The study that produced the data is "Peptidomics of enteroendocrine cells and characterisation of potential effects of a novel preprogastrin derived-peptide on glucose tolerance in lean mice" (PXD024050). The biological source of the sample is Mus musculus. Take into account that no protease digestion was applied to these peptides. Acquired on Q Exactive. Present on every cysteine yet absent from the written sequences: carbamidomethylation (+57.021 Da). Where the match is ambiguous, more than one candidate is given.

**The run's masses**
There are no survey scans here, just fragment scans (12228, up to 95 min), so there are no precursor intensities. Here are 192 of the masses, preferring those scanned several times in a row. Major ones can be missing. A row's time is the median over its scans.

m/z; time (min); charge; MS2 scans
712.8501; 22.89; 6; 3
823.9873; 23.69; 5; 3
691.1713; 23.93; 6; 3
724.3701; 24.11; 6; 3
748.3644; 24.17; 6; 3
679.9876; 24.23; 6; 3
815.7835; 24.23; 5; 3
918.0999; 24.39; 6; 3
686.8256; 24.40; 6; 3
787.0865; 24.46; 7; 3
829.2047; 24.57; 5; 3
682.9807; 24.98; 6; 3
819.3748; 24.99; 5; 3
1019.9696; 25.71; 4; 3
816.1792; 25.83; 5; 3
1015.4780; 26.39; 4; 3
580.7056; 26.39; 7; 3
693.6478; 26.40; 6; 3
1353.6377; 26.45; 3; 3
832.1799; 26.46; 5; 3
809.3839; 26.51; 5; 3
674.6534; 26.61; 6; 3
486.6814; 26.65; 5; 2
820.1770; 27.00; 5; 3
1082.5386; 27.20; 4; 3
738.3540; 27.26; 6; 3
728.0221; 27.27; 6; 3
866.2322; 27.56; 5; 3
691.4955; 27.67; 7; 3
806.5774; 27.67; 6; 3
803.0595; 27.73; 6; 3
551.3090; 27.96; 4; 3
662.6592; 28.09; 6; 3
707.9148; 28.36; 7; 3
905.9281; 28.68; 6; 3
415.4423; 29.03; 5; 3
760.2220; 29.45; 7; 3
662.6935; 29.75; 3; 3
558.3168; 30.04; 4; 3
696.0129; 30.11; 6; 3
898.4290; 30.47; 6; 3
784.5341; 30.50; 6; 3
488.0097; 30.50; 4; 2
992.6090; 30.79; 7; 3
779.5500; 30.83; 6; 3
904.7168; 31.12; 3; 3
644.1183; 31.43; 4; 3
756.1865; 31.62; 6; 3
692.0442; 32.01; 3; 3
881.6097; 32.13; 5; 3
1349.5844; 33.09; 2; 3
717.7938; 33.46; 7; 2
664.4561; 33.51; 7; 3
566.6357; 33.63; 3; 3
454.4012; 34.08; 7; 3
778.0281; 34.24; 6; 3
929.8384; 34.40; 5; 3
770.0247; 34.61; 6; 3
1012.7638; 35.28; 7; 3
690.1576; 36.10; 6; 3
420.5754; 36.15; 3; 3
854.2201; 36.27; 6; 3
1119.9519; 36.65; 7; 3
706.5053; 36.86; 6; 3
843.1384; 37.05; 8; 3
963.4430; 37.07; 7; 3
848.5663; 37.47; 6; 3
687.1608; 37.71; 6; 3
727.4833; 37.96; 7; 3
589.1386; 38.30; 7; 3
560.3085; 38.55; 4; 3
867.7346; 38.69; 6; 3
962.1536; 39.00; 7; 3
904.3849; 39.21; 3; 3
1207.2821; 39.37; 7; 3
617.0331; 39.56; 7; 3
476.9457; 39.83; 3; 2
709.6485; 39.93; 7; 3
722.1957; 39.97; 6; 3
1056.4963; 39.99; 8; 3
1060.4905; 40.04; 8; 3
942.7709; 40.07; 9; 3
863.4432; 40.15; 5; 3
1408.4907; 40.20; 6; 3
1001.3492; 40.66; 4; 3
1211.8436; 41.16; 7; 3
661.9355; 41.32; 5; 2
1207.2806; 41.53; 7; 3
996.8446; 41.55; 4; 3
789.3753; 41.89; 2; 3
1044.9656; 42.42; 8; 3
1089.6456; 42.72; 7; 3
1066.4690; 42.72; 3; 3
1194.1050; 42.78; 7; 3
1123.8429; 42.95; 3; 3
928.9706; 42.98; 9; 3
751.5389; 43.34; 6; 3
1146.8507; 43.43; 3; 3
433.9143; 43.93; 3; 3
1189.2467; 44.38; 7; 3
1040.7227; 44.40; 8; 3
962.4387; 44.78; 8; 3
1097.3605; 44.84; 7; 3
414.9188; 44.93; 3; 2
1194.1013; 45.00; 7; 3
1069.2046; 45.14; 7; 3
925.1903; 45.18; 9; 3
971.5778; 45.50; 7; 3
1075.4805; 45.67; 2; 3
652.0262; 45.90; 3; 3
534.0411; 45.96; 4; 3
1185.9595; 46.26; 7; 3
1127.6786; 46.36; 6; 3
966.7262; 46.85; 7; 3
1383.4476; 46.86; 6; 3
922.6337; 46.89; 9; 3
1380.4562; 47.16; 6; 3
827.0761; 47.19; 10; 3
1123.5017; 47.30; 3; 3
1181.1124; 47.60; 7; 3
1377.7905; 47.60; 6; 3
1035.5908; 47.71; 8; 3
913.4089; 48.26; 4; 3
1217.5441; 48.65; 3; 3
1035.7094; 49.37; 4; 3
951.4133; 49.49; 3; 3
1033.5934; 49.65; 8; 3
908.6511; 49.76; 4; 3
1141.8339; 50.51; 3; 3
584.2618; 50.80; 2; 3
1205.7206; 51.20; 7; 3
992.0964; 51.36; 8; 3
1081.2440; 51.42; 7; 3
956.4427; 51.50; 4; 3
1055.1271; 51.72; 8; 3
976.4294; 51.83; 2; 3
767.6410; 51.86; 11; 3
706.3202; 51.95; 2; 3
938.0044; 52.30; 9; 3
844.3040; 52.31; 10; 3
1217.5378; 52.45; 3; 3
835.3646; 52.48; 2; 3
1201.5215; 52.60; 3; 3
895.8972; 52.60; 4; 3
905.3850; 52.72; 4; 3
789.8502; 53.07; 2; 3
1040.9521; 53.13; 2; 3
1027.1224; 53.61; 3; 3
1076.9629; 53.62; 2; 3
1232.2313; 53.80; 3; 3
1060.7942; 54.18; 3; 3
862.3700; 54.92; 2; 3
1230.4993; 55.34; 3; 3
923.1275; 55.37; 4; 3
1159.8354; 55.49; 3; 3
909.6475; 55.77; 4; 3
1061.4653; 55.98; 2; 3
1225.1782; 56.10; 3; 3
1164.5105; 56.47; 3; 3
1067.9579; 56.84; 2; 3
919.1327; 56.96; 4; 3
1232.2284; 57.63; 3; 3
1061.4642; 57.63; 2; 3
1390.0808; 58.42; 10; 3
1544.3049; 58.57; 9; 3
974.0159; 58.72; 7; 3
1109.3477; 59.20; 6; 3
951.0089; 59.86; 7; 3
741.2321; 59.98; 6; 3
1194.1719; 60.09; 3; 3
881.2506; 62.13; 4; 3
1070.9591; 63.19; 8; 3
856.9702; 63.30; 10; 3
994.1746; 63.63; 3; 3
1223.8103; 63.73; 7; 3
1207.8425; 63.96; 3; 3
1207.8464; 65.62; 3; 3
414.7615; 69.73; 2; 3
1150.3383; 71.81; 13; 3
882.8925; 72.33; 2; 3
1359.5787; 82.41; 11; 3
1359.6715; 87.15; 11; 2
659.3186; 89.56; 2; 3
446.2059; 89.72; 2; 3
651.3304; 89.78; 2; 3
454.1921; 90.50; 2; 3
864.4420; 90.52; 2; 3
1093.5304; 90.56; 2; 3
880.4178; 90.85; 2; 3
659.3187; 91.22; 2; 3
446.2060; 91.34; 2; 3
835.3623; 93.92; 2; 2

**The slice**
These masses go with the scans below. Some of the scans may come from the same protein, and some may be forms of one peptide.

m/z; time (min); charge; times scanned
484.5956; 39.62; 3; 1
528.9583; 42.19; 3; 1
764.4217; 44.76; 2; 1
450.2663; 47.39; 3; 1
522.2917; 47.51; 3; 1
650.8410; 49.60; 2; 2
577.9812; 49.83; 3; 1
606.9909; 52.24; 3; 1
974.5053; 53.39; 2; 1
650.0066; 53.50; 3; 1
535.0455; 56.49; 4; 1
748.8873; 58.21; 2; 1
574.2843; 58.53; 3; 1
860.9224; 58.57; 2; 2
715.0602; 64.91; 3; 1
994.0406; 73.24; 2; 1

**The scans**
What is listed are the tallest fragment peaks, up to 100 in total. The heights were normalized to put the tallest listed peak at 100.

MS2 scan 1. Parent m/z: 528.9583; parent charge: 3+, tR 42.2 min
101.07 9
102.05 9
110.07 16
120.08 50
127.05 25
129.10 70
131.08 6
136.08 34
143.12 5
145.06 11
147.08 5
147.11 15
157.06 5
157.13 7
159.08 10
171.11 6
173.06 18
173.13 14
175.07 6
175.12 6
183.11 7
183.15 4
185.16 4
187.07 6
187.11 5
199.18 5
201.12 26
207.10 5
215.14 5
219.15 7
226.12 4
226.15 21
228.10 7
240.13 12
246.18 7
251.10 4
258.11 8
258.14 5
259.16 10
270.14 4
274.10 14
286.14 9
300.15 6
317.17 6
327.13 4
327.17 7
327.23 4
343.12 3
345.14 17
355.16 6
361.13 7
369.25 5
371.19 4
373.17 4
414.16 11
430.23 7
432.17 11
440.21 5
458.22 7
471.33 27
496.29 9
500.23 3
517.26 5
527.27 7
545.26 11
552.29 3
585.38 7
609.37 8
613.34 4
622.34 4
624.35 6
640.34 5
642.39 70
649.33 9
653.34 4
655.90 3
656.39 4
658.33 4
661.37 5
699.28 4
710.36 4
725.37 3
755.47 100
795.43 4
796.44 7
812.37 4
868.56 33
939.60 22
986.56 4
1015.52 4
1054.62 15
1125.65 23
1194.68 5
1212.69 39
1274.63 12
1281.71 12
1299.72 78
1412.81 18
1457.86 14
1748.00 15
Likeliest peptide: GDLSSADAILGNPKVK
Est. probability: 0.99
Competing matches: n/a
Protein: Hemoglobin fetal subunit beta (P02081, Bos taurus) (or a close relative), a common contaminant
Explained peaks: y1-H2O = 129.10, internal SA-CO = 131.08, internal LG-CO = 143.12, a2 = 145.06, internal SS-CO = 147.08, y1 = 147.11, internal SS-H2O = 157.06, internal SA = 159.08, internal LG = 171.11, b2 = 173.06, internal LS-CO = 173.13, internal SS = 175.07, internal LS-H2O = 183.11, internal AD = 187.07, internal LS = 201.12, internal PK = 226.15, y2 = 246.18, internal ADA = 258.11, a3 = 258.14, internal SAD = 274.10, b3 = 286.14, internal DAI = 300.15, internal SADA = 345.14, b4-H2O = 355.16, internal SSAD = 361.13, internal ADAI = 371.19, b4 = 373.17, y4 = 471.33, y5 = 585.38, y6 = 642.39, y7 = 755.47, y8 = 868.56, y9 = 939.60, y10 = 1054.62, y11 = 1125.65, y12-H2O = 1194.68, y12 = 1212.69, y13-H2O = 1281.71, y13 = 1299.72, y14 = 1412.81

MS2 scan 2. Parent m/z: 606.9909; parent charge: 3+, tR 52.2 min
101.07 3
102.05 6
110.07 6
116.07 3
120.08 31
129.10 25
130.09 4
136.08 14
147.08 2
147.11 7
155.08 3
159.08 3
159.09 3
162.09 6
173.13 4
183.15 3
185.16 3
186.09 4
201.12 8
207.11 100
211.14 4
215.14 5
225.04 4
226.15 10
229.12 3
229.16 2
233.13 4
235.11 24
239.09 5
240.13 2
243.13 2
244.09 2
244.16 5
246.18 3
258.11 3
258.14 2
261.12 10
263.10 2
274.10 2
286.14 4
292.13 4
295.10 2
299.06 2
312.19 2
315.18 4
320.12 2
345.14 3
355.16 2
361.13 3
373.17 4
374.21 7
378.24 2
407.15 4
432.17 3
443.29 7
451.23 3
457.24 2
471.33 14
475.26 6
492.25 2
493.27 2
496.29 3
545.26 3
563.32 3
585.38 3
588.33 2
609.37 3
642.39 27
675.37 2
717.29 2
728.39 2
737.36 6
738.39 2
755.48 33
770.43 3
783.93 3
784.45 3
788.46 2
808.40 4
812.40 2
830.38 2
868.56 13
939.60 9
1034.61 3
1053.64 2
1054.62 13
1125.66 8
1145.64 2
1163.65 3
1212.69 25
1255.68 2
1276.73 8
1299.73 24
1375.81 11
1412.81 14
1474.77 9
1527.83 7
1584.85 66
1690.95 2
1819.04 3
Compared with scan 1, this peptide measures about 234.10 Da heavier. The peaks in common include that scan's y7, y8, y9, y10, y11, y12, y13 and y14. Shifted by that mass: scan 1's b2 to 407.15 (b4 here).
Likeliest peptide: SFGDLSSADAILGNPKVK
Est. probability: 0.99
Competing matches: n/a
Protein: Hemoglobin fetal subunit beta (P02081, Bos taurus) (or a close relative), a common contaminant
Explained peaks: imm(F) = 120.08, y1-H2O = 129.10, y1-NH3 = 130.09, y1 = 147.11, internal SA = 159.08, internal LS-CO = 173.13, internal LS = 201.12, a2 = 207.11, internal PK = 226.15, internal DL = 229.12, b2 = 235.11, y2 = 246.18, internal ADA = 258.11, internal GDL = 286.14, b3 = 292.13, internal FGD = 320.12, internal SADA = 345.14, internal SSAD = 361.13, internal GDLS = 373.17, y7++ = 378.24, b4 = 407.15, y4 = 471.33, y6 = 642.39, y7 = 755.48, y16-H2O++ = 783.93, y8 = 868.56, y9 = 939.60, y10 = 1054.62, y11 = 1125.66, y12 = 1212.69, y13 = 1299.73, y14 = 1412.81, y15 = 1527.83, y16 = 1584.85

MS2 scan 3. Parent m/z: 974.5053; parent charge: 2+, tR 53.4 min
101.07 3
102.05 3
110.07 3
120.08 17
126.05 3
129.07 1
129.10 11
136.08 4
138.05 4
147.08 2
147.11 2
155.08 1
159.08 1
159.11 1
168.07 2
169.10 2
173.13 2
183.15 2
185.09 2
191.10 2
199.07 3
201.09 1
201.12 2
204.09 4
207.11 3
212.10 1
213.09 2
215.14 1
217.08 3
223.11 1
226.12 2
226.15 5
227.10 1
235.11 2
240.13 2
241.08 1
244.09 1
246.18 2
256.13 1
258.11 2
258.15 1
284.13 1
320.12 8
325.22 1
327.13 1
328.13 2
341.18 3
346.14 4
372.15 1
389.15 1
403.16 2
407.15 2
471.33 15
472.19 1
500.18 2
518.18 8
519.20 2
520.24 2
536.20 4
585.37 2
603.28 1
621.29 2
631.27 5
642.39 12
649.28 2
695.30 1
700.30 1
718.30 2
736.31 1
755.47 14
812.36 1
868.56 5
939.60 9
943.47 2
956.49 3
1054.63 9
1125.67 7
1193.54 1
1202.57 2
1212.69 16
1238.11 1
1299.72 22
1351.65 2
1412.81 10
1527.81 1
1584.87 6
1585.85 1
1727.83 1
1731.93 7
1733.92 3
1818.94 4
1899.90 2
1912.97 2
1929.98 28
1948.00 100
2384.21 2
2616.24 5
Compared with scan 2, this peptide measures about 129.05 Da heavier. Shared peaks include scan 2's y8, y9, y10, y11, y12, y13, y14 and y16. Moved by the same mass: that scan's b4 to 536.20 (b5 here).
Likeliest peptide: ESFGDLSSADAILGNPKVK
Est. probability: 0.99
Competing matches: n/a
Protein: Hemoglobin fetal subunit beta (P02081, Bos taurus) (or a close relative), a common contaminant
Explained peaks: a1 = 102.05, imm(F) = 120.08, y1-H2O = 129.10, y1 = 147.11, internal SA = 159.08, internal LS-CO = 173.13, b2-H2O = 199.07, internal LS = 201.12, internal SF-CO = 207.11, internal NP = 212.10, b2 = 217.08, internal PK = 226.15, internal SF = 235.11, y2 = 246.18, internal ADA = 258.11, internal FGD = 320.12, internal PKV = 325.22, b3-H2O = 346.14, b4-H2O = 403.16, internal SFGD = 407.15, y4 = 471.33, b5-H2O = 518.18, b5 = 536.20, y5 = 585.37, a6 = 621.29, b6-H2O = 631.27, y6 = 642.39, b6 = 649.28, b7-H2O = 718.30, b7 = 736.31, y7 = 755.47, y8 = 868.56, y9 = 939.60, y10 = 1054.63, y11 = 1125.67, b12 = 1193.54, y12 = 1212.69, y13 = 1299.72, y14 = 1412.81, y16 = 1584.87, y17 = 1731.93, precursor = 1948.00

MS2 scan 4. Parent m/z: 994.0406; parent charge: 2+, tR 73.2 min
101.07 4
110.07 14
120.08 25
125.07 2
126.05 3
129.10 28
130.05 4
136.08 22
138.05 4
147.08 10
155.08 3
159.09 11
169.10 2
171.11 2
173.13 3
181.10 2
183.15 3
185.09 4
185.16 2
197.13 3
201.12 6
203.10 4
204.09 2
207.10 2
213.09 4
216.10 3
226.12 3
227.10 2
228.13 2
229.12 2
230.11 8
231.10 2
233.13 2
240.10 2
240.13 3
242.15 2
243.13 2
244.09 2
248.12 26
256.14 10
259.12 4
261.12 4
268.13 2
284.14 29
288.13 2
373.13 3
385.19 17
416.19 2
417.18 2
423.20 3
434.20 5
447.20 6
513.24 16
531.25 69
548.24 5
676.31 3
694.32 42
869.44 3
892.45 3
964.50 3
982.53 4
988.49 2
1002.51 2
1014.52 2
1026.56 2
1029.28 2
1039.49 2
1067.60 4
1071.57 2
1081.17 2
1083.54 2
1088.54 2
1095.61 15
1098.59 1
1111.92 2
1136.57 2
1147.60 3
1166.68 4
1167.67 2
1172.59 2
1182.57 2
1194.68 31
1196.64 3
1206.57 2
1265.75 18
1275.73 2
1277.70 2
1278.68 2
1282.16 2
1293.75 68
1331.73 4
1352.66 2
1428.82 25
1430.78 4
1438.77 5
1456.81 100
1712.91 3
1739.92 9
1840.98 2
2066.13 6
Likeliest peptide: EVGGEALGRLLVVYPWTQ
Est. probability: 0.98
Competing matches: n/a
Protein: Hemoglobin fetal subunit beta (P02081, Bos taurus) (or a close relative), a common contaminant
Explained peaks: imm(Q) = 101.07, y1-NH3 = 130.05, imm(Y) = 136.08, y1 = 147.08, imm(W) = 159.09, internal LG = 171.11, a2 = 201.12, b2 = 229.12, y2-H2O = 230.11, y2-NH3 = 231.10, internal YP-CO = 233.13, internal ALG = 242.15, internal GGE = 244.09, y2 = 248.12, internal PW-CO = 256.14, internal YP = 261.12, b3-H2O = 268.13, internal PW = 284.14, internal WT = 288.13, internal PWT = 385.19, y3-H2O = 416.19, y3-NH3 = 417.18, y3 = 434.20, internal YPW = 447.20, y4-H2O = 513.24, y4 = 531.25, y5-H2O = 676.31, y5 = 694.32, b9 = 869.44, y7 = 892.45, b10 = 982.53, b11 = 1095.61, a12 = 1166.68, b12 = 1194.68, a13 = 1265.75, b13-H2O = 1275.73, b13 = 1293.75, y11 = 1331.73, a14 = 1428.82, b14 = 1456.81, b17 = 1840.98

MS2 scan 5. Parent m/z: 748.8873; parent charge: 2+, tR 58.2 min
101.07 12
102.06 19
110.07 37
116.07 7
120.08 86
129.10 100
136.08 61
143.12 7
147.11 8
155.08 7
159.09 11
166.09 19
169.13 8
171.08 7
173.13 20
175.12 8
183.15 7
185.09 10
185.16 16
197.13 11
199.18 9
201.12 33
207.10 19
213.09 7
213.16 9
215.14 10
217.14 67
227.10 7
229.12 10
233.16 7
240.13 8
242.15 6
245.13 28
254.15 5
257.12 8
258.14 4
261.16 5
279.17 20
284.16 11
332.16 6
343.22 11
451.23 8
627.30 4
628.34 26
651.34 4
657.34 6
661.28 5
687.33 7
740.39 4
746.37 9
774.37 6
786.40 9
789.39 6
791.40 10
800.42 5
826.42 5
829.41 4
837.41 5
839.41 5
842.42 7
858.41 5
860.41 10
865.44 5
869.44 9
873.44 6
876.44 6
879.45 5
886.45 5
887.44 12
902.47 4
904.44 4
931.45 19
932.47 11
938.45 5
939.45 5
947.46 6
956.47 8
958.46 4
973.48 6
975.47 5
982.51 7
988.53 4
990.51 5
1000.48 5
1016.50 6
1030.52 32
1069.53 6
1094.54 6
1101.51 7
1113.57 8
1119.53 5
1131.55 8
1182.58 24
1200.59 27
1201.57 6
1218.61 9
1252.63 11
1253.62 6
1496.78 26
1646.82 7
Likeliest peptide: MLSAEEKAAVTSLF
Est. probability: 0.99
Competing matches: n/a
Protein: Hemoglobin fetal subunit beta (P02081, Bos taurus) (or a close relative), a common contaminant
Explained peaks: imm(E) = 102.06, imm(F) = 120.08, y1 = 166.09, a2 = 217.14, internal AAV = 242.15, b2 = 245.13, y2-H2O = 261.16, y2 = 279.17, b3 = 332.16, b13-H2O++ = 657.34, b6 = 661.28, b7 = 789.39, b8-H2O = 842.42, b8 = 860.41, b9 = 931.45, b10 = 1030.52, b11-H2O = 1113.57, b11 = 1131.55, b12-H2O = 1200.59, b12-NH3 = 1201.57, b12 = 1218.61, y12 = 1252.63

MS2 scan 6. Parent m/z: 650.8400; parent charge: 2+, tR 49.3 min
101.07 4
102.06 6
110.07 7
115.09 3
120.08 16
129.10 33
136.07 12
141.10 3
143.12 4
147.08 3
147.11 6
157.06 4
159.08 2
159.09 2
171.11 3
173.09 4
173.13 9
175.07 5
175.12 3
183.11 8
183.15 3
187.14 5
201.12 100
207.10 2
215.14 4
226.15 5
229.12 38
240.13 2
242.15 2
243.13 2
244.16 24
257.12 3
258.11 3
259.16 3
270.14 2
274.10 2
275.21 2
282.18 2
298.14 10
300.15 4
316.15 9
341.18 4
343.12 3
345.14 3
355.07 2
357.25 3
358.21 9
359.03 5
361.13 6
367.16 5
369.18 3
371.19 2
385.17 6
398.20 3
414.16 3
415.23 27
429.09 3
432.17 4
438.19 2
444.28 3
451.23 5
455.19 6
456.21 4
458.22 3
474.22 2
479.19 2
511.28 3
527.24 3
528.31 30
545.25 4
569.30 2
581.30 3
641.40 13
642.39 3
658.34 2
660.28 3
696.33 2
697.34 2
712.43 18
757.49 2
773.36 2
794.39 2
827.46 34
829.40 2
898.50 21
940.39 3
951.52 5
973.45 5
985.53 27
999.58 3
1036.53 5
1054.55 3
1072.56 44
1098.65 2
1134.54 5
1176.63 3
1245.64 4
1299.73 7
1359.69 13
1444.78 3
Likeliest peptide: DLSSADAILGNPK
Est. probability: 0.99
Competing matches: n/a
Protein: Hemoglobin fetal subunit beta (P02081, Bos taurus) (or a close relative), a common contaminant
Explained peaks: y1-H2O = 129.10, internal LG-CO = 143.12, internal SS-CO = 147.08, y1 = 147.11, internal SS-H2O = 157.06, internal SA = 159.08, internal LG = 171.11, internal SS = 175.07, a2 = 201.12, y2-H2O = 226.15, b2 = 229.12, y2 = 244.16, internal ADA = 258.11, internal SAD = 274.10, b3-H2O = 298.14, internal DAI = 300.15, b3 = 316.15, y3-NH3 = 341.18, internal SADA = 345.14, y3 = 358.21, internal SSAD = 361.13, internal ADAI = 371.19, b4-H2O = 385.17, y4-NH3 = 398.20, y4 = 415.23, b5-H2O = 456.21, b5 = 474.22, y5-NH3 = 511.28, y5 = 528.31, y6 = 641.40, b7 = 660.28, y7 = 712.43, b8 = 773.36, y8 = 827.46, y9 = 898.50, y10 = 985.53, y11-H2O = 1054.55, y11 = 1072.56

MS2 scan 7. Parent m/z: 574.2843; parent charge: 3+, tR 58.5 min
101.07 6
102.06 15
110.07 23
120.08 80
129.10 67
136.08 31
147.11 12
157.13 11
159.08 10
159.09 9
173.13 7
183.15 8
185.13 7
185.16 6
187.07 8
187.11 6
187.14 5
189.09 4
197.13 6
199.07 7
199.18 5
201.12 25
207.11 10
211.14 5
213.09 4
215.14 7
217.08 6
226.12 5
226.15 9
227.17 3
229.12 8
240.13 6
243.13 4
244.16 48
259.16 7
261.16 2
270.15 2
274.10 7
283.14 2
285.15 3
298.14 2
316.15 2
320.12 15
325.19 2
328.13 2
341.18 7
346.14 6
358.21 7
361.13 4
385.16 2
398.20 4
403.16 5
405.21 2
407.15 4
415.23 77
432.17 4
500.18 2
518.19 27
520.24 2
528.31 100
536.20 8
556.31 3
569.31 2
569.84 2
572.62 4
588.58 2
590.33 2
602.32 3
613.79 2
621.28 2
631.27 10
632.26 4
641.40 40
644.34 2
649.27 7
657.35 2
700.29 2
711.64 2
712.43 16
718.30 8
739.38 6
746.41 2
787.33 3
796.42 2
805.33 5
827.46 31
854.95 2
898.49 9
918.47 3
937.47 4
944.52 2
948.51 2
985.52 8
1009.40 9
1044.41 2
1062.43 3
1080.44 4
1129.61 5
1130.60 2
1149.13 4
Compared with scan 3, this peptide measures about 227.16 Da lighter. Recurring here: that scan's b2, b5 and y1. Shifted by that mass: scan 3's y4 to 244.16 (y2 here), y5 to 358.21 (y3 here), y6 to 415.23 (y4 here), y7 to 528.31 (y5 here), y8 to 641.40 (y6 here).
Likeliest peptide: ESFGDLSSADAILGNPK
Est. probability: 0.99
Competing matches: n/a
Protein: Hemoglobin fetal subunit beta (P02081, Bos taurus) (or a close relative), a common contaminant
Explained peaks: a1 = 102.06, imm(F) = 120.08, y1-H2O = 129.10, y1 = 147.11, internal AI-CO = 157.13, internal SA = 159.08, internal LS-CO = 173.13, internal AI = 185.13, internal AD = 187.07, a2 = 189.09, b2-H2O = 199.07, internal IL-CO = 199.18, internal LS = 201.12, b2 = 217.08, y2-H2O = 226.15, internal IL = 227.17, internal DL = 229.12, y2 = 244.16, internal SAD = 274.10, internal LGN = 285.15, internal DLS-H2O = 298.14, internal DLS = 316.15, internal FGD = 320.12, y3-NH3 = 341.18, b3-H2O = 346.14, y3 = 358.21, internal SSAD = 361.13, y4-NH3 = 398.20, b4-H2O = 403.16, internal SFGD = 407.15, y4 = 415.23, b5-H2O = 518.19, y5 = 528.31, b5 = 536.20, b6-H2O = 631.27, y6 = 641.40, y7 = 712.43, b7-H2O = 718.30, b8-H2O = 805.33, y8 = 827.46, y10 = 985.52, b10 = 1009.40, b11-H2O = 1062.43, b11 = 1080.44

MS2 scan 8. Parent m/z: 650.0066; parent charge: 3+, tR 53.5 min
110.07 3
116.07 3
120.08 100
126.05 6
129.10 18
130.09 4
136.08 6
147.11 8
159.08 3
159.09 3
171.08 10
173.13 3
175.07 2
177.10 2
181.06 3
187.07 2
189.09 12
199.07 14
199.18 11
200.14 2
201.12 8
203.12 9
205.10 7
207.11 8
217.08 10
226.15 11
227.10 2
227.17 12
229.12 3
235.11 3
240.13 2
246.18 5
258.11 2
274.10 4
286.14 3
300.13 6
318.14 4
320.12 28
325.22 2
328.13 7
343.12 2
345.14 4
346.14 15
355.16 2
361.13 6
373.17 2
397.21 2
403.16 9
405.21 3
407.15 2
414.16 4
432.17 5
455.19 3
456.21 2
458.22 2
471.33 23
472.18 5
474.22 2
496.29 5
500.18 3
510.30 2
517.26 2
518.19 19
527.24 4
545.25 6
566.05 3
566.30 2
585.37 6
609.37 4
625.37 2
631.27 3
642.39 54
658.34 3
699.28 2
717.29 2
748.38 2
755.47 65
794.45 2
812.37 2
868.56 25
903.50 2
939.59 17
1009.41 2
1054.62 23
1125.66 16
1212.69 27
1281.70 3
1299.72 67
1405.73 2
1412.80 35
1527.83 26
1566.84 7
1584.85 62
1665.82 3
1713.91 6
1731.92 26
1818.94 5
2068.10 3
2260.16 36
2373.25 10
The same neutral mass as scan 3, at another charge and at about the same time. Shared peaks include that scan's y9, y10, y11, y12, y13, y14, y16 and y17.
Likeliest peptide: ESFGDLSSADAILGNPKVK
Est. probability: 0.99
Competing matches: n/a
Protein: Hemoglobin fetal subunit beta (P02081, Bos taurus) (or a close relative), a common contaminant
Explained peaks: imm(F) = 120.08, y1-H2O = 129.10, y1-NH3 = 130.09, y1 = 147.11, internal SA = 159.08, internal LS-CO = 173.13, internal SS = 175.07, internal FG-CO = 177.10, internal AD = 187.07, a2 = 189.09, b2-H2O = 199.07, internal IL-CO = 199.18, internal LS = 201.12, internal FG = 205.10, internal SF-CO = 207.11, b2 = 217.08, internal PK = 226.15, internal IL = 227.17, internal DL = 229.12, internal SF = 235.11, y2 = 246.18, internal ADA = 258.11, internal SAD = 274.10, internal GDL = 286.14, internal FGD = 320.12, internal PKV = 325.22, internal SADA = 345.14, b3-H2O = 346.14, internal SSAD = 361.13, internal GDLS = 373.17, b4-H2O = 403.16, internal SFGD = 407.15, y4 = 471.33, b5-H2O = 518.19, y5 = 585.37, y6-NH3 = 625.37, b6-H2O = 631.27, y6 = 642.39, y7 = 755.47, y8 = 868.56, y9 = 939.59, b10 = 1009.41, y10 = 1054.62, y11 = 1125.66, y12 = 1212.69, y13-H2O = 1281.70, y13 = 1299.72, y14 = 1412.80, y15 = 1527.83, y16-H2O = 1566.84, y16 = 1584.85, y17-H2O = 1713.91, y17 = 1731.92, y18 = 1818.94

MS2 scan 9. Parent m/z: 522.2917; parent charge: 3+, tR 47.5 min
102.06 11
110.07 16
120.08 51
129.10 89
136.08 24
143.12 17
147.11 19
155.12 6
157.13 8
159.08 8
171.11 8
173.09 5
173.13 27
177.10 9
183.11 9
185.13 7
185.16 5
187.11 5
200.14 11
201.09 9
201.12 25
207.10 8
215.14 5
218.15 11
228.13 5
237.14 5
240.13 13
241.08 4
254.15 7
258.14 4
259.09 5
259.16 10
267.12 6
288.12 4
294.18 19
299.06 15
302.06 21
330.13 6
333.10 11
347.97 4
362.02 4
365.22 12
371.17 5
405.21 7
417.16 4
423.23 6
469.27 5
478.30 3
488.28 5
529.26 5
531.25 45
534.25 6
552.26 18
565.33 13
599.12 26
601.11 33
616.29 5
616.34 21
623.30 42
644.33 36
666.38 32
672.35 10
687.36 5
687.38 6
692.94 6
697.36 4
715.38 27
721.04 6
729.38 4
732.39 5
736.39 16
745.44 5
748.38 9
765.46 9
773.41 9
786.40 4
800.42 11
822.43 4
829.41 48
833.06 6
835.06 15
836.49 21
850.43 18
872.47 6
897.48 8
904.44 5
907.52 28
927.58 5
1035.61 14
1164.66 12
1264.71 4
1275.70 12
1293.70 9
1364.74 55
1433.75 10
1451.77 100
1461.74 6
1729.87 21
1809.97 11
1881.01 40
Likeliest peptide: LSAEEKAAVTSLFAK
Est. probability: 0.99
Competing matches: n/a
Protein: Hemoglobin fetal subunit beta (P02081, Bos taurus) (or a close relative), a common contaminant
Explained peaks: imm(E) = 102.06, imm(F) = 120.08, y1-H2O = 129.10, y1 = 147.11, a2 = 173.13, y3++ = 183.11, y2-H2O = 200.14, b2 = 201.12, y2 = 218.15, b3-H2O = 254.15, internal SAE = 288.12, internal AEE = 330.13, y3 = 365.22, internal SAEE = 417.16, y4 = 478.30, y5 = 565.33, y6 = 666.38, b7 = 729.38, b8 = 800.42, y8 = 836.49, y9 = 907.52, y10 = 1035.61, y11 = 1164.66, y12-H2O = 1275.70, y12 = 1293.70, y13 = 1364.74, y14-H2O = 1433.75, y14 = 1451.77

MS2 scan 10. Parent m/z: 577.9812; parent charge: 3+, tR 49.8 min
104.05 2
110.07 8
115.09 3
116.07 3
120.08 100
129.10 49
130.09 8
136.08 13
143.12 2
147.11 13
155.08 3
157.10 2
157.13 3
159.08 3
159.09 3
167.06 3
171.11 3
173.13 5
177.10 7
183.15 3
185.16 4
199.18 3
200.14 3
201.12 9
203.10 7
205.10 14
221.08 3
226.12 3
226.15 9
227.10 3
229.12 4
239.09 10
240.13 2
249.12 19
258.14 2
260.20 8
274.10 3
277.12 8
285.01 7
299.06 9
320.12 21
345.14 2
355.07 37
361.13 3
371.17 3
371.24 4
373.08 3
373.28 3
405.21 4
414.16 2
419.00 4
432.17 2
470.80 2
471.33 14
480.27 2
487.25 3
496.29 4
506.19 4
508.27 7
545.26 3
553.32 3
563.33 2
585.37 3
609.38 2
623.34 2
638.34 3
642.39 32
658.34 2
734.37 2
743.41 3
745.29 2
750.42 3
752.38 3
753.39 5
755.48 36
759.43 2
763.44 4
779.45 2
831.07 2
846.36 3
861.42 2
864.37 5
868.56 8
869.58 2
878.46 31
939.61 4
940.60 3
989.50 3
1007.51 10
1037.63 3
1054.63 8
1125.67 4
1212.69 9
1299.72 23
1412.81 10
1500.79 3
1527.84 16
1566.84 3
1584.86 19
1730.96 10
Relative to scan 2, the neutral mass is about 87.03 Da lighter. The peaks in common include that scan's y9, y10, y11, y12, y13, y14, y15 and y16. Moved by the same mass: scan 2's b3 to 205.10 (b2 here), b4 to 320.12 (b3 here).
Likeliest peptide: FGDLSSADAILGNPKVK
Est. probability: 0.99
Competing matches: n/a
Protein: Hemoglobin fetal subunit beta (P02081, Bos taurus) (or a close relative), a common contaminant
Explained peaks: imm(F) = 120.08, y1-H2O = 129.10, y1-NH3 = 130.09, internal LG-CO = 143.12, y1 = 147.11, internal SA = 159.08, internal LG = 171.11, internal LS-CO = 173.13, a2 = 177.10, internal LS = 201.12, b2 = 205.10, internal PK = 226.15, internal DL = 229.12, internal SAD = 274.10, b3 = 320.12, internal SADA = 345.14, internal SSAD = 361.13, y4 = 471.33, y11++ = 563.33, y5 = 585.37, y6 = 642.39, y7 = 755.48, b9-H2O = 846.36, b9 = 864.37, y8 = 868.56, y9 = 939.61, y10 = 1054.63, y11 = 1125.67, y12 = 1212.69, y13 = 1299.72, y14 = 1412.81, y15 = 1527.84, y16-H2O = 1566.84, y16 = 1584.86

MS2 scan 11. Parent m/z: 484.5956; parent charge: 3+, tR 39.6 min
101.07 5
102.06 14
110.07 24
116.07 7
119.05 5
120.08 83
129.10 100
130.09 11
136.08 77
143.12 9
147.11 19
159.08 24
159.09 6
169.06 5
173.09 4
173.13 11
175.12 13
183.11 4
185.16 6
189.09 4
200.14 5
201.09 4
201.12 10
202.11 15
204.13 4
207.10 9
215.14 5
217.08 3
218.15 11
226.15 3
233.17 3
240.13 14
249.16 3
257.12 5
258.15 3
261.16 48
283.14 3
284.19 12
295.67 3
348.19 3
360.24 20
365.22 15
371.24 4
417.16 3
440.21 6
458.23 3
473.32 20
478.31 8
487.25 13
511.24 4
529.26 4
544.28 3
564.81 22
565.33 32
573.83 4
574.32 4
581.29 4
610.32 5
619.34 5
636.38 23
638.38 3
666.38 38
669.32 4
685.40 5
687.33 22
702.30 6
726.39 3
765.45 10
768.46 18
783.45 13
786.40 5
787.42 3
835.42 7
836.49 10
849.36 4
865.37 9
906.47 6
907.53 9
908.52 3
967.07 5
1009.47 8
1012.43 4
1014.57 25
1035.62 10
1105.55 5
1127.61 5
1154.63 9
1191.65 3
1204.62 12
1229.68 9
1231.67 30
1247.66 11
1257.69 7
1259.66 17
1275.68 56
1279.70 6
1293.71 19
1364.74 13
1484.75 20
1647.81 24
Against scan 9, the neutral mass is about 113.09 Da lighter. The peaks in common include scan 9's y4, y5, y6, y8, y9, y10, y12 and y13. Moved by the same mass: scan 9's b8 to 687.33 (b7 here).
Likeliest peptide: SAEEKAAVTSLFAK
Est. probability: 0.99
Competing matches: n/a
Protein: Hemoglobin fetal subunit beta (P02081, Bos taurus) (or a close relative), a common contaminant
Explained peaks: imm(E) = 102.06, imm(F) = 120.08, y1-H2O = 129.10, y1-NH3 = 130.09, y1 = 147.11, b2 = 159.08, y3++ = 183.11, y2-H2O = 200.14, y2-NH3 = 201.12, y2 = 218.15, y3-NH3 = 348.19, y3 = 365.22, b4 = 417.16, y4 = 478.31, b11++ = 544.28, y5 = 565.33, y11-H2O++ = 573.83, y11-NH3++ = 574.32, y6 = 666.38, b7-H2O = 669.32, b7 = 687.33, precursor++ = 726.39, y7 = 765.45, b8 = 786.40, y8 = 836.49, y9 = 907.53, y10 = 1035.62, y12-H2O = 1275.68, y12 = 1293.71, y13 = 1364.74

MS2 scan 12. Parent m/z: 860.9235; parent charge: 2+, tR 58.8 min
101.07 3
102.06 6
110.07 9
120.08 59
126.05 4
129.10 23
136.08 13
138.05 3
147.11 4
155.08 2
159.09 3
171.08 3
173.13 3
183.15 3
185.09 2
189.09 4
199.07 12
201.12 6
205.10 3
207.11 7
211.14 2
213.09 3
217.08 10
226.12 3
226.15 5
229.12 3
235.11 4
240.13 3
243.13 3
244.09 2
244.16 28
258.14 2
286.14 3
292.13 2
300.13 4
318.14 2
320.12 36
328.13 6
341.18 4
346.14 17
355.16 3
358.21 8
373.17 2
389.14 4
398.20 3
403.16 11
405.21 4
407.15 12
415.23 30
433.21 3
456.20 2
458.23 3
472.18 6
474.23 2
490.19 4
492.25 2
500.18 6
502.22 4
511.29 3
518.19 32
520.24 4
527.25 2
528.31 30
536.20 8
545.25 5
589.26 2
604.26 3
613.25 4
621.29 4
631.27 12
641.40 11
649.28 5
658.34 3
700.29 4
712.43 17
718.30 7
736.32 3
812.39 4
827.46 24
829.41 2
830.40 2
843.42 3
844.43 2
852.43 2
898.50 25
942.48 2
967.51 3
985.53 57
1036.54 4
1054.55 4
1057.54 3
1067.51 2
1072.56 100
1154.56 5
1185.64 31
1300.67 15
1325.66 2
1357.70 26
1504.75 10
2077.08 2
The same neutral mass as scan 7, at another charge and at about the same time. Shared peaks include that scan's y2, y3, y4, y5, y6, y7, y8 and y10.
Likeliest peptide: ESFGDLSSADAILGNPK
Est. probability: 0.99
Competing matches: n/a
Protein: Hemoglobin fetal subunit beta (P02081, Bos taurus) (or a close relative), a common contaminant
Explained peaks: a1 = 102.06, imm(F) = 120.08, y1-H2O = 129.10, y1 = 147.11, internal LS-CO = 173.13, a2 = 189.09, b2-H2O = 199.07, internal LS = 201.12, internal FG = 205.10, internal SF-CO = 207.11, b2 = 217.08, y2-H2O = 226.15, internal DL = 229.12, internal SF = 235.11, y2 = 244.16, internal GDL = 286.14, internal SFG = 292.13, internal FGD = 320.12, y3-NH3 = 341.18, b3-H2O = 346.14, y3 = 358.21, internal GDLS = 373.17, y4-NH3 = 398.20, b4-H2O = 403.16, internal SFGD = 407.15, y4 = 415.23, y5-NH3 = 511.29, b5-H2O = 518.19, y5 = 528.31, b5 = 536.20, a6 = 621.29, b6-H2O = 631.27, y6 = 641.40, b6 = 649.28, y7 = 712.43, b7-H2O = 718.30, b7 = 736.32, y8 = 827.46, y9 = 898.50, y10 = 985.53, y11-H2O = 1054.55, y11 = 1072.56, y12 = 1185.64, y13 = 1300.67, y14 = 1357.70, y15 = 1504.75

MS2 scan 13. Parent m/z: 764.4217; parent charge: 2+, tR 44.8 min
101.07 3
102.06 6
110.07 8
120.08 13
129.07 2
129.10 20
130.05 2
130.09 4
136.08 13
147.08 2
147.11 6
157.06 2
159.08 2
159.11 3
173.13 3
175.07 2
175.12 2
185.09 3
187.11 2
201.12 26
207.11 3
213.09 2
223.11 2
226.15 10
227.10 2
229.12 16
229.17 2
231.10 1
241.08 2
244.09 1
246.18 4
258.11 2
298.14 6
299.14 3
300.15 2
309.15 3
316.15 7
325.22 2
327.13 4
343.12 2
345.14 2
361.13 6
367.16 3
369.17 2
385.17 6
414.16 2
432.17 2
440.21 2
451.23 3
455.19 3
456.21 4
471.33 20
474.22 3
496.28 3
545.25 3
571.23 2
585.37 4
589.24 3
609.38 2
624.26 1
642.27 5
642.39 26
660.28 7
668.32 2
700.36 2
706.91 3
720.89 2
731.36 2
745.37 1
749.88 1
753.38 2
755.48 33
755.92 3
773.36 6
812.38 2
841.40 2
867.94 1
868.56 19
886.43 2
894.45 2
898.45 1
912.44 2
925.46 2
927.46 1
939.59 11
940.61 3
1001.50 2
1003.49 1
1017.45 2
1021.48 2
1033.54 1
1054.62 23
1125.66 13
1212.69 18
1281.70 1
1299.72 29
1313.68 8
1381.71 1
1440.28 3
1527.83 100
Against scan 1, the neutral mass is about 57.02 Da lighter. Recurring here: scan 1's y6, y7, y8, y9, y10, y11, y12 and y13. Moved by the same mass: scan 1's b3 to 229.12 (b2 here), b4 to 316.15 (b3 here).
Likeliest peptide: DLSSADAILGNPKVK
Est. probability: 0.99
Competing matches: n/a
Protein: Hemoglobin fetal subunit beta (P02081, Bos taurus) (or a close relative), a common contaminant
Explained peaks: y1-H2O = 129.10, y1-NH3 = 130.09, internal SS-CO = 147.08, y1 = 147.11, internal SS-H2O = 157.06, internal SA = 159.08, internal SS = 175.07, a2 = 201.12, internal PK = 226.15, b2 = 229.12, y2 = 246.18, internal ADA = 258.11, b3-H2O = 298.14, internal DAI = 300.15, b3 = 316.15, internal PKV = 325.22, internal SADA = 345.14, internal SSAD = 361.13, b4-H2O = 385.17, b5-H2O = 456.21, y4 = 471.33, b5 = 474.22, b6-H2O = 571.23, y5 = 585.37, b6 = 589.24, b7-H2O = 642.27, y6 = 642.39, b7 = 660.28, y14++ = 706.91, a8 = 745.37, y7 = 755.48, b8 = 773.36, y8 = 868.56, b10-H2O = 925.46, y9 = 939.59, y10 = 1054.62, y11 = 1125.66, y12 = 1212.69, y13-H2O = 1281.70, y13 = 1299.72, precursor = 1527.83

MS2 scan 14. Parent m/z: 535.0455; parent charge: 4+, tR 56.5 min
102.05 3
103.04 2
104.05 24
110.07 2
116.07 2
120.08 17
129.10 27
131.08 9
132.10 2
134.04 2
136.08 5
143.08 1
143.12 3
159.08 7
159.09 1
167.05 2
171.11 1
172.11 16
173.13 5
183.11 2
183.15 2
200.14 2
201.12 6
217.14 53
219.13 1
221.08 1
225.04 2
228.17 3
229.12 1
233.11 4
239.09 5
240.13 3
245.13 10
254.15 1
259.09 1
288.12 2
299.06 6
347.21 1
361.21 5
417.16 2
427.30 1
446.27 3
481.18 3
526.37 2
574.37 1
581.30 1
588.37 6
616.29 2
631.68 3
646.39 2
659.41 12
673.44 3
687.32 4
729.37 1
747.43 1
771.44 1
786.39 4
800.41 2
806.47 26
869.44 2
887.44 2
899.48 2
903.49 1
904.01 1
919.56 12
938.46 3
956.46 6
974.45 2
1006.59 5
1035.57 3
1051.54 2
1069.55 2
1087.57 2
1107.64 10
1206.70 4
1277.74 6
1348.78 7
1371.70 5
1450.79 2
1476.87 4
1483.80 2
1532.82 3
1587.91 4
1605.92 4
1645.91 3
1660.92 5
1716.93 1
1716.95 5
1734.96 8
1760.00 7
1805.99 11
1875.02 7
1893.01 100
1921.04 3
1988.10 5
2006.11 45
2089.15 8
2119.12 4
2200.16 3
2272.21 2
Compared with scan 5, the neutral mass is about 640.39 Da heavier. The peaks in common include that scan's b2. Moved by the same mass: that scan's y1 to 806.47 (y7 here), y2 to 919.56 (y8 here).
Likeliest peptide: MLSAEEKAAVTSLFAKVKVD
Est. probability: 0.99
Competing matches: n/a
Protein: Hemoglobin fetal subunit beta (P02081, Bos taurus) (or a close relative), a common contaminant
Explained peaks: imm(E) = 102.05, imm(M) = 104.05, imm(F) = 120.08, internal SA-CO = 131.08, y1 = 134.04, internal AA = 143.08, internal AV-CO = 143.12, internal SA = 159.08, internal AV = 171.11, internal LS-CO = 173.13, internal LS-H2O = 183.11, internal KA = 200.14, internal LS = 201.12, a2 = 217.14, internal KV = 228.17, y2 = 233.11, b2 = 245.13, internal EE = 259.09, internal SAE = 288.12, internal FAK = 347.21, y3 = 361.21, internal SAEE = 417.16, internal AKVK = 427.30, internal FAKV = 446.27, y5 = 588.37, y18+++ = 631.68, y6 = 659.41, y7 = 806.47, y17++ = 903.49, y8 = 919.56, y9 = 1006.59, y10 = 1107.64, y11 = 1206.70, y12 = 1277.74, y13 = 1348.78, y14 = 1476.87, y15-H2O = 1587.91, y15 = 1605.92, y16-H2O = 1716.95, y16 = 1734.96, y17 = 1805.99, y18-H2O = 1875.02, y19-H2O = 1988.10, y19 = 2006.11

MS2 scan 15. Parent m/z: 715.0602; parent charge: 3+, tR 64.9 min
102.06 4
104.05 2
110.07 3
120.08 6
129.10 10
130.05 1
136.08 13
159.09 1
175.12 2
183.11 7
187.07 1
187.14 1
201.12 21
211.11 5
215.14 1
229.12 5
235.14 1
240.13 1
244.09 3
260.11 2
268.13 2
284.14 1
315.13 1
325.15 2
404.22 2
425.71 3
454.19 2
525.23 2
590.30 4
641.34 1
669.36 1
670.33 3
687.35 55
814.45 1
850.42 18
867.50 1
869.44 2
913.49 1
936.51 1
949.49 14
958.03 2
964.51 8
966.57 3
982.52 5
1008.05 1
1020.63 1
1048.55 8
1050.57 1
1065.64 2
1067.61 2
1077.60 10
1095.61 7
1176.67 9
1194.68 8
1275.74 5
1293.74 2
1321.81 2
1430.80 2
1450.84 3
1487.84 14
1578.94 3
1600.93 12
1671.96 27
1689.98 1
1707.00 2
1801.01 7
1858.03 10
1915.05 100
Relative to scan 4, the neutral mass is about 156.09 Da heavier. The peaks in common include scan 4's b2, b9, b10, b11, b12 and b13. Moved by the same mass: scan 4's y2 to 404.22 (y3 here), y3 to 590.30 (y4 here), y4 to 687.35 (y5 here), y5 to 850.42 (y6 here), y7 to 1048.55 (y8 here).
Likeliest peptide: EVGGEALGRLLVVYPWTQR
Est. probability: 0.99
Competing matches: n/a
Protein: Hemoglobin fetal subunit beta (P02081, Bos taurus) (or a close relative), a common contaminant
Explained peaks: a1 = 102.06, imm(Y) = 136.08, imm(W) = 159.09, y1 = 175.12, internal GE = 187.07, a2 = 201.12, b2-H2O = 211.11, b2 = 229.12, internal GGE = 244.09, b3-H2O = 268.13, internal PW = 284.14, internal GGEA = 315.13, b4-H2O = 325.15, y3 = 404.22, y6++ = 425.71, b5-H2O = 454.19, b6-H2O = 525.23, y4 = 590.30, y5-NH3 = 670.33, y5 = 687.35, y6 = 850.42, b9 = 869.44, y7 = 949.49, y17++ = 958.03, b10-H2O = 964.51, b10 = 982.52, y8 = 1048.55, b11-H2O = 1077.60, b11 = 1095.61, b12-H2O = 1176.67, b12 = 1194.68, b13-H2O = 1275.74, b13 = 1293.74, y12 = 1487.84, y13 = 1600.93, y14 = 1671.96, y15 = 1801.01, y16 = 1858.03, y17 = 1915.05

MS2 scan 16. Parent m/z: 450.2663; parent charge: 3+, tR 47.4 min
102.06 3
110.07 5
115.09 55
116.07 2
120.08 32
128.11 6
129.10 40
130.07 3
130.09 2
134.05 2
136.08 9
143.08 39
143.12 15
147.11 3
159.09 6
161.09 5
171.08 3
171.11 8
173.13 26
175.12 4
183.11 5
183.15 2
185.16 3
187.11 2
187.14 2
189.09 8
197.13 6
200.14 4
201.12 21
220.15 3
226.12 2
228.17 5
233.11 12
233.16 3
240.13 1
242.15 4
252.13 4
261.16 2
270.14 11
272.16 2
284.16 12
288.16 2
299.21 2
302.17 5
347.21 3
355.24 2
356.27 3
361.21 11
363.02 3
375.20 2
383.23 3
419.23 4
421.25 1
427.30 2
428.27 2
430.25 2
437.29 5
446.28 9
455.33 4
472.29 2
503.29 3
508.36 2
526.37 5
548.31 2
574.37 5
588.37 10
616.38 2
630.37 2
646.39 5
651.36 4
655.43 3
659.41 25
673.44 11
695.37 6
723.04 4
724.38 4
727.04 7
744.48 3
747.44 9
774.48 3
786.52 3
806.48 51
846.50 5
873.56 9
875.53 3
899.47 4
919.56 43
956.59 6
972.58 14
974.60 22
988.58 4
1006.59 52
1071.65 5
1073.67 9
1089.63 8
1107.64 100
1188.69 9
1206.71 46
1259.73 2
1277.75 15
Against scan 14, the neutral mass is about 788.38 Da lighter. Shared peaks include that scan's y5, y6, y7, y8, y9, y10, y11 and y12.
Likeliest peptide: AAVTSLFAKVKVD
Est. probability: 0.99
Competing matches: n/a
Protein: Hemoglobin fetal subunit beta (P02081, Bos taurus) (or a close relative), a common contaminant
Explained peaks: a2 = 115.09, imm(F) = 120.08, y1 = 134.05, b2 = 143.08, internal AV-CO = 143.12, internal TS-CO = 161.09, internal TS-H2O = 171.08, internal AV = 171.11, internal VT-CO = 173.13, internal VT-H2O = 183.11, internal TS = 189.09, internal AK = 200.14, internal VT = 201.12, internal KV = 228.17, y2 = 233.11, internal LF-CO = 233.16, b3 = 242.15, internal LF = 261.16, internal VTS-H2O = 270.14, internal AVT = 272.16, internal TSL-H2O = 284.16, internal VTS = 288.16, internal AKV = 299.21, internal TSL = 302.17, internal FAK = 347.21, internal KVK = 356.27, y3 = 361.21, internal SLFA = 419.23, internal AKVK = 427.30, internal FAKV = 446.28, internal KVKV = 455.33, y5 = 588.37, y12-H2O++ = 630.37, y6 = 659.41, y7 = 806.48, y8 = 919.56, b10 = 988.58, y9 = 1006.59, y10-H2O = 1089.63, y10 = 1107.64, y11-H2O = 1188.69, y11 = 1206.71, y12-H2O = 1259.73, y12 = 1277.75

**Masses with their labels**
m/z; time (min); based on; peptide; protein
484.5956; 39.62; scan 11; SAEEKAAVTSLFAK; Hemoglobin fetal subunit beta (P02081) of Bos taurus (or a close relative), a contaminant
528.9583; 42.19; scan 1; GDLSSADAILGNPKVK; Hemoglobin fetal subunit beta (P02081) of Bos taurus (or a close relative), a contaminant
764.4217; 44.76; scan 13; DLSSADAILGNPKVK; Hemoglobin fetal subunit beta (P02081) of Bos taurus (or a close relative), a contaminant
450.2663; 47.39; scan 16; AAVTSLFAKVKVD; Hemoglobin fetal subunit beta (P02081) of Bos taurus (or a close relative), a contaminant
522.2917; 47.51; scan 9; LSAEEKAAVTSLFAK; Hemoglobin fetal subunit beta (P02081) of Bos taurus (or a close relative), a contaminant
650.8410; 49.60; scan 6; DLSSADAILGNPK; Hemoglobin fetal subunit beta (P02081) of Bos taurus (or a close relative), a contaminant
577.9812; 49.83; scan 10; FGDLSSADAILGNPKVK; Hemoglobin fetal subunit beta (P02081) of Bos taurus (or a close relative), a contaminant
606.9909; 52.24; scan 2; SFGDLSSADAILGNPKVK; Hemoglobin fetal subunit beta (P02081) of Bos taurus (or a close relative), a contaminant
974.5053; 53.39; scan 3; ESFGDLSSADAILGNPKVK; Hemoglobin fetal subunit beta (P02081) of Bos taurus (or a close relative), a contaminant
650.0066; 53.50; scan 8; ESFGDLSSADAILGNPKVK; Hemoglobin fetal subunit beta (P02081) of Bos taurus (or a close relative), a contaminant
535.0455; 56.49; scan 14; MLSAEEKAAVTSLFAKVKVD; Hemoglobin fetal subunit beta (P02081) of Bos taurus (or a close relative), a contaminant
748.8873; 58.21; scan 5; MLSAEEKAAVTSLF; Hemoglobin fetal subunit beta (P02081) of Bos taurus (or a close relative), a contaminant
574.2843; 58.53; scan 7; ESFGDLSSADAILGNPK; Hemoglobin fetal subunit beta (P02081) of Bos taurus (or a close relative), a contaminant
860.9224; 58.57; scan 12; ESFGDLSSADAILGNPK; Hemoglobin fetal subunit beta (P02081) of Bos taurus (or a close relative), a contaminant
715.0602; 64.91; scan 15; EVGGEALGRLLVVYPWTQR; Hemoglobin fetal subunit beta (P02081) of Bos taurus (or a close relative), a contaminant
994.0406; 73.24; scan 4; EVGGEALGRLLVVYPWTQ; Hemoglobin fetal subunit beta (P02081) of Bos taurus (or a close relative), a contaminant

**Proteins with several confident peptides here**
- Scans 1, 2, 3, 4, 5, 6, 7, 8, 9, 10, 11, 12, 13, 14, 15 and 16: 14 peptides of Hemoglobin fetal subunit beta (P02081, Bos taurus), a common contaminant. These scans cover residues 1-39 and 42-60 of its 145 residues. 2 of the peptides could also come from a close relative.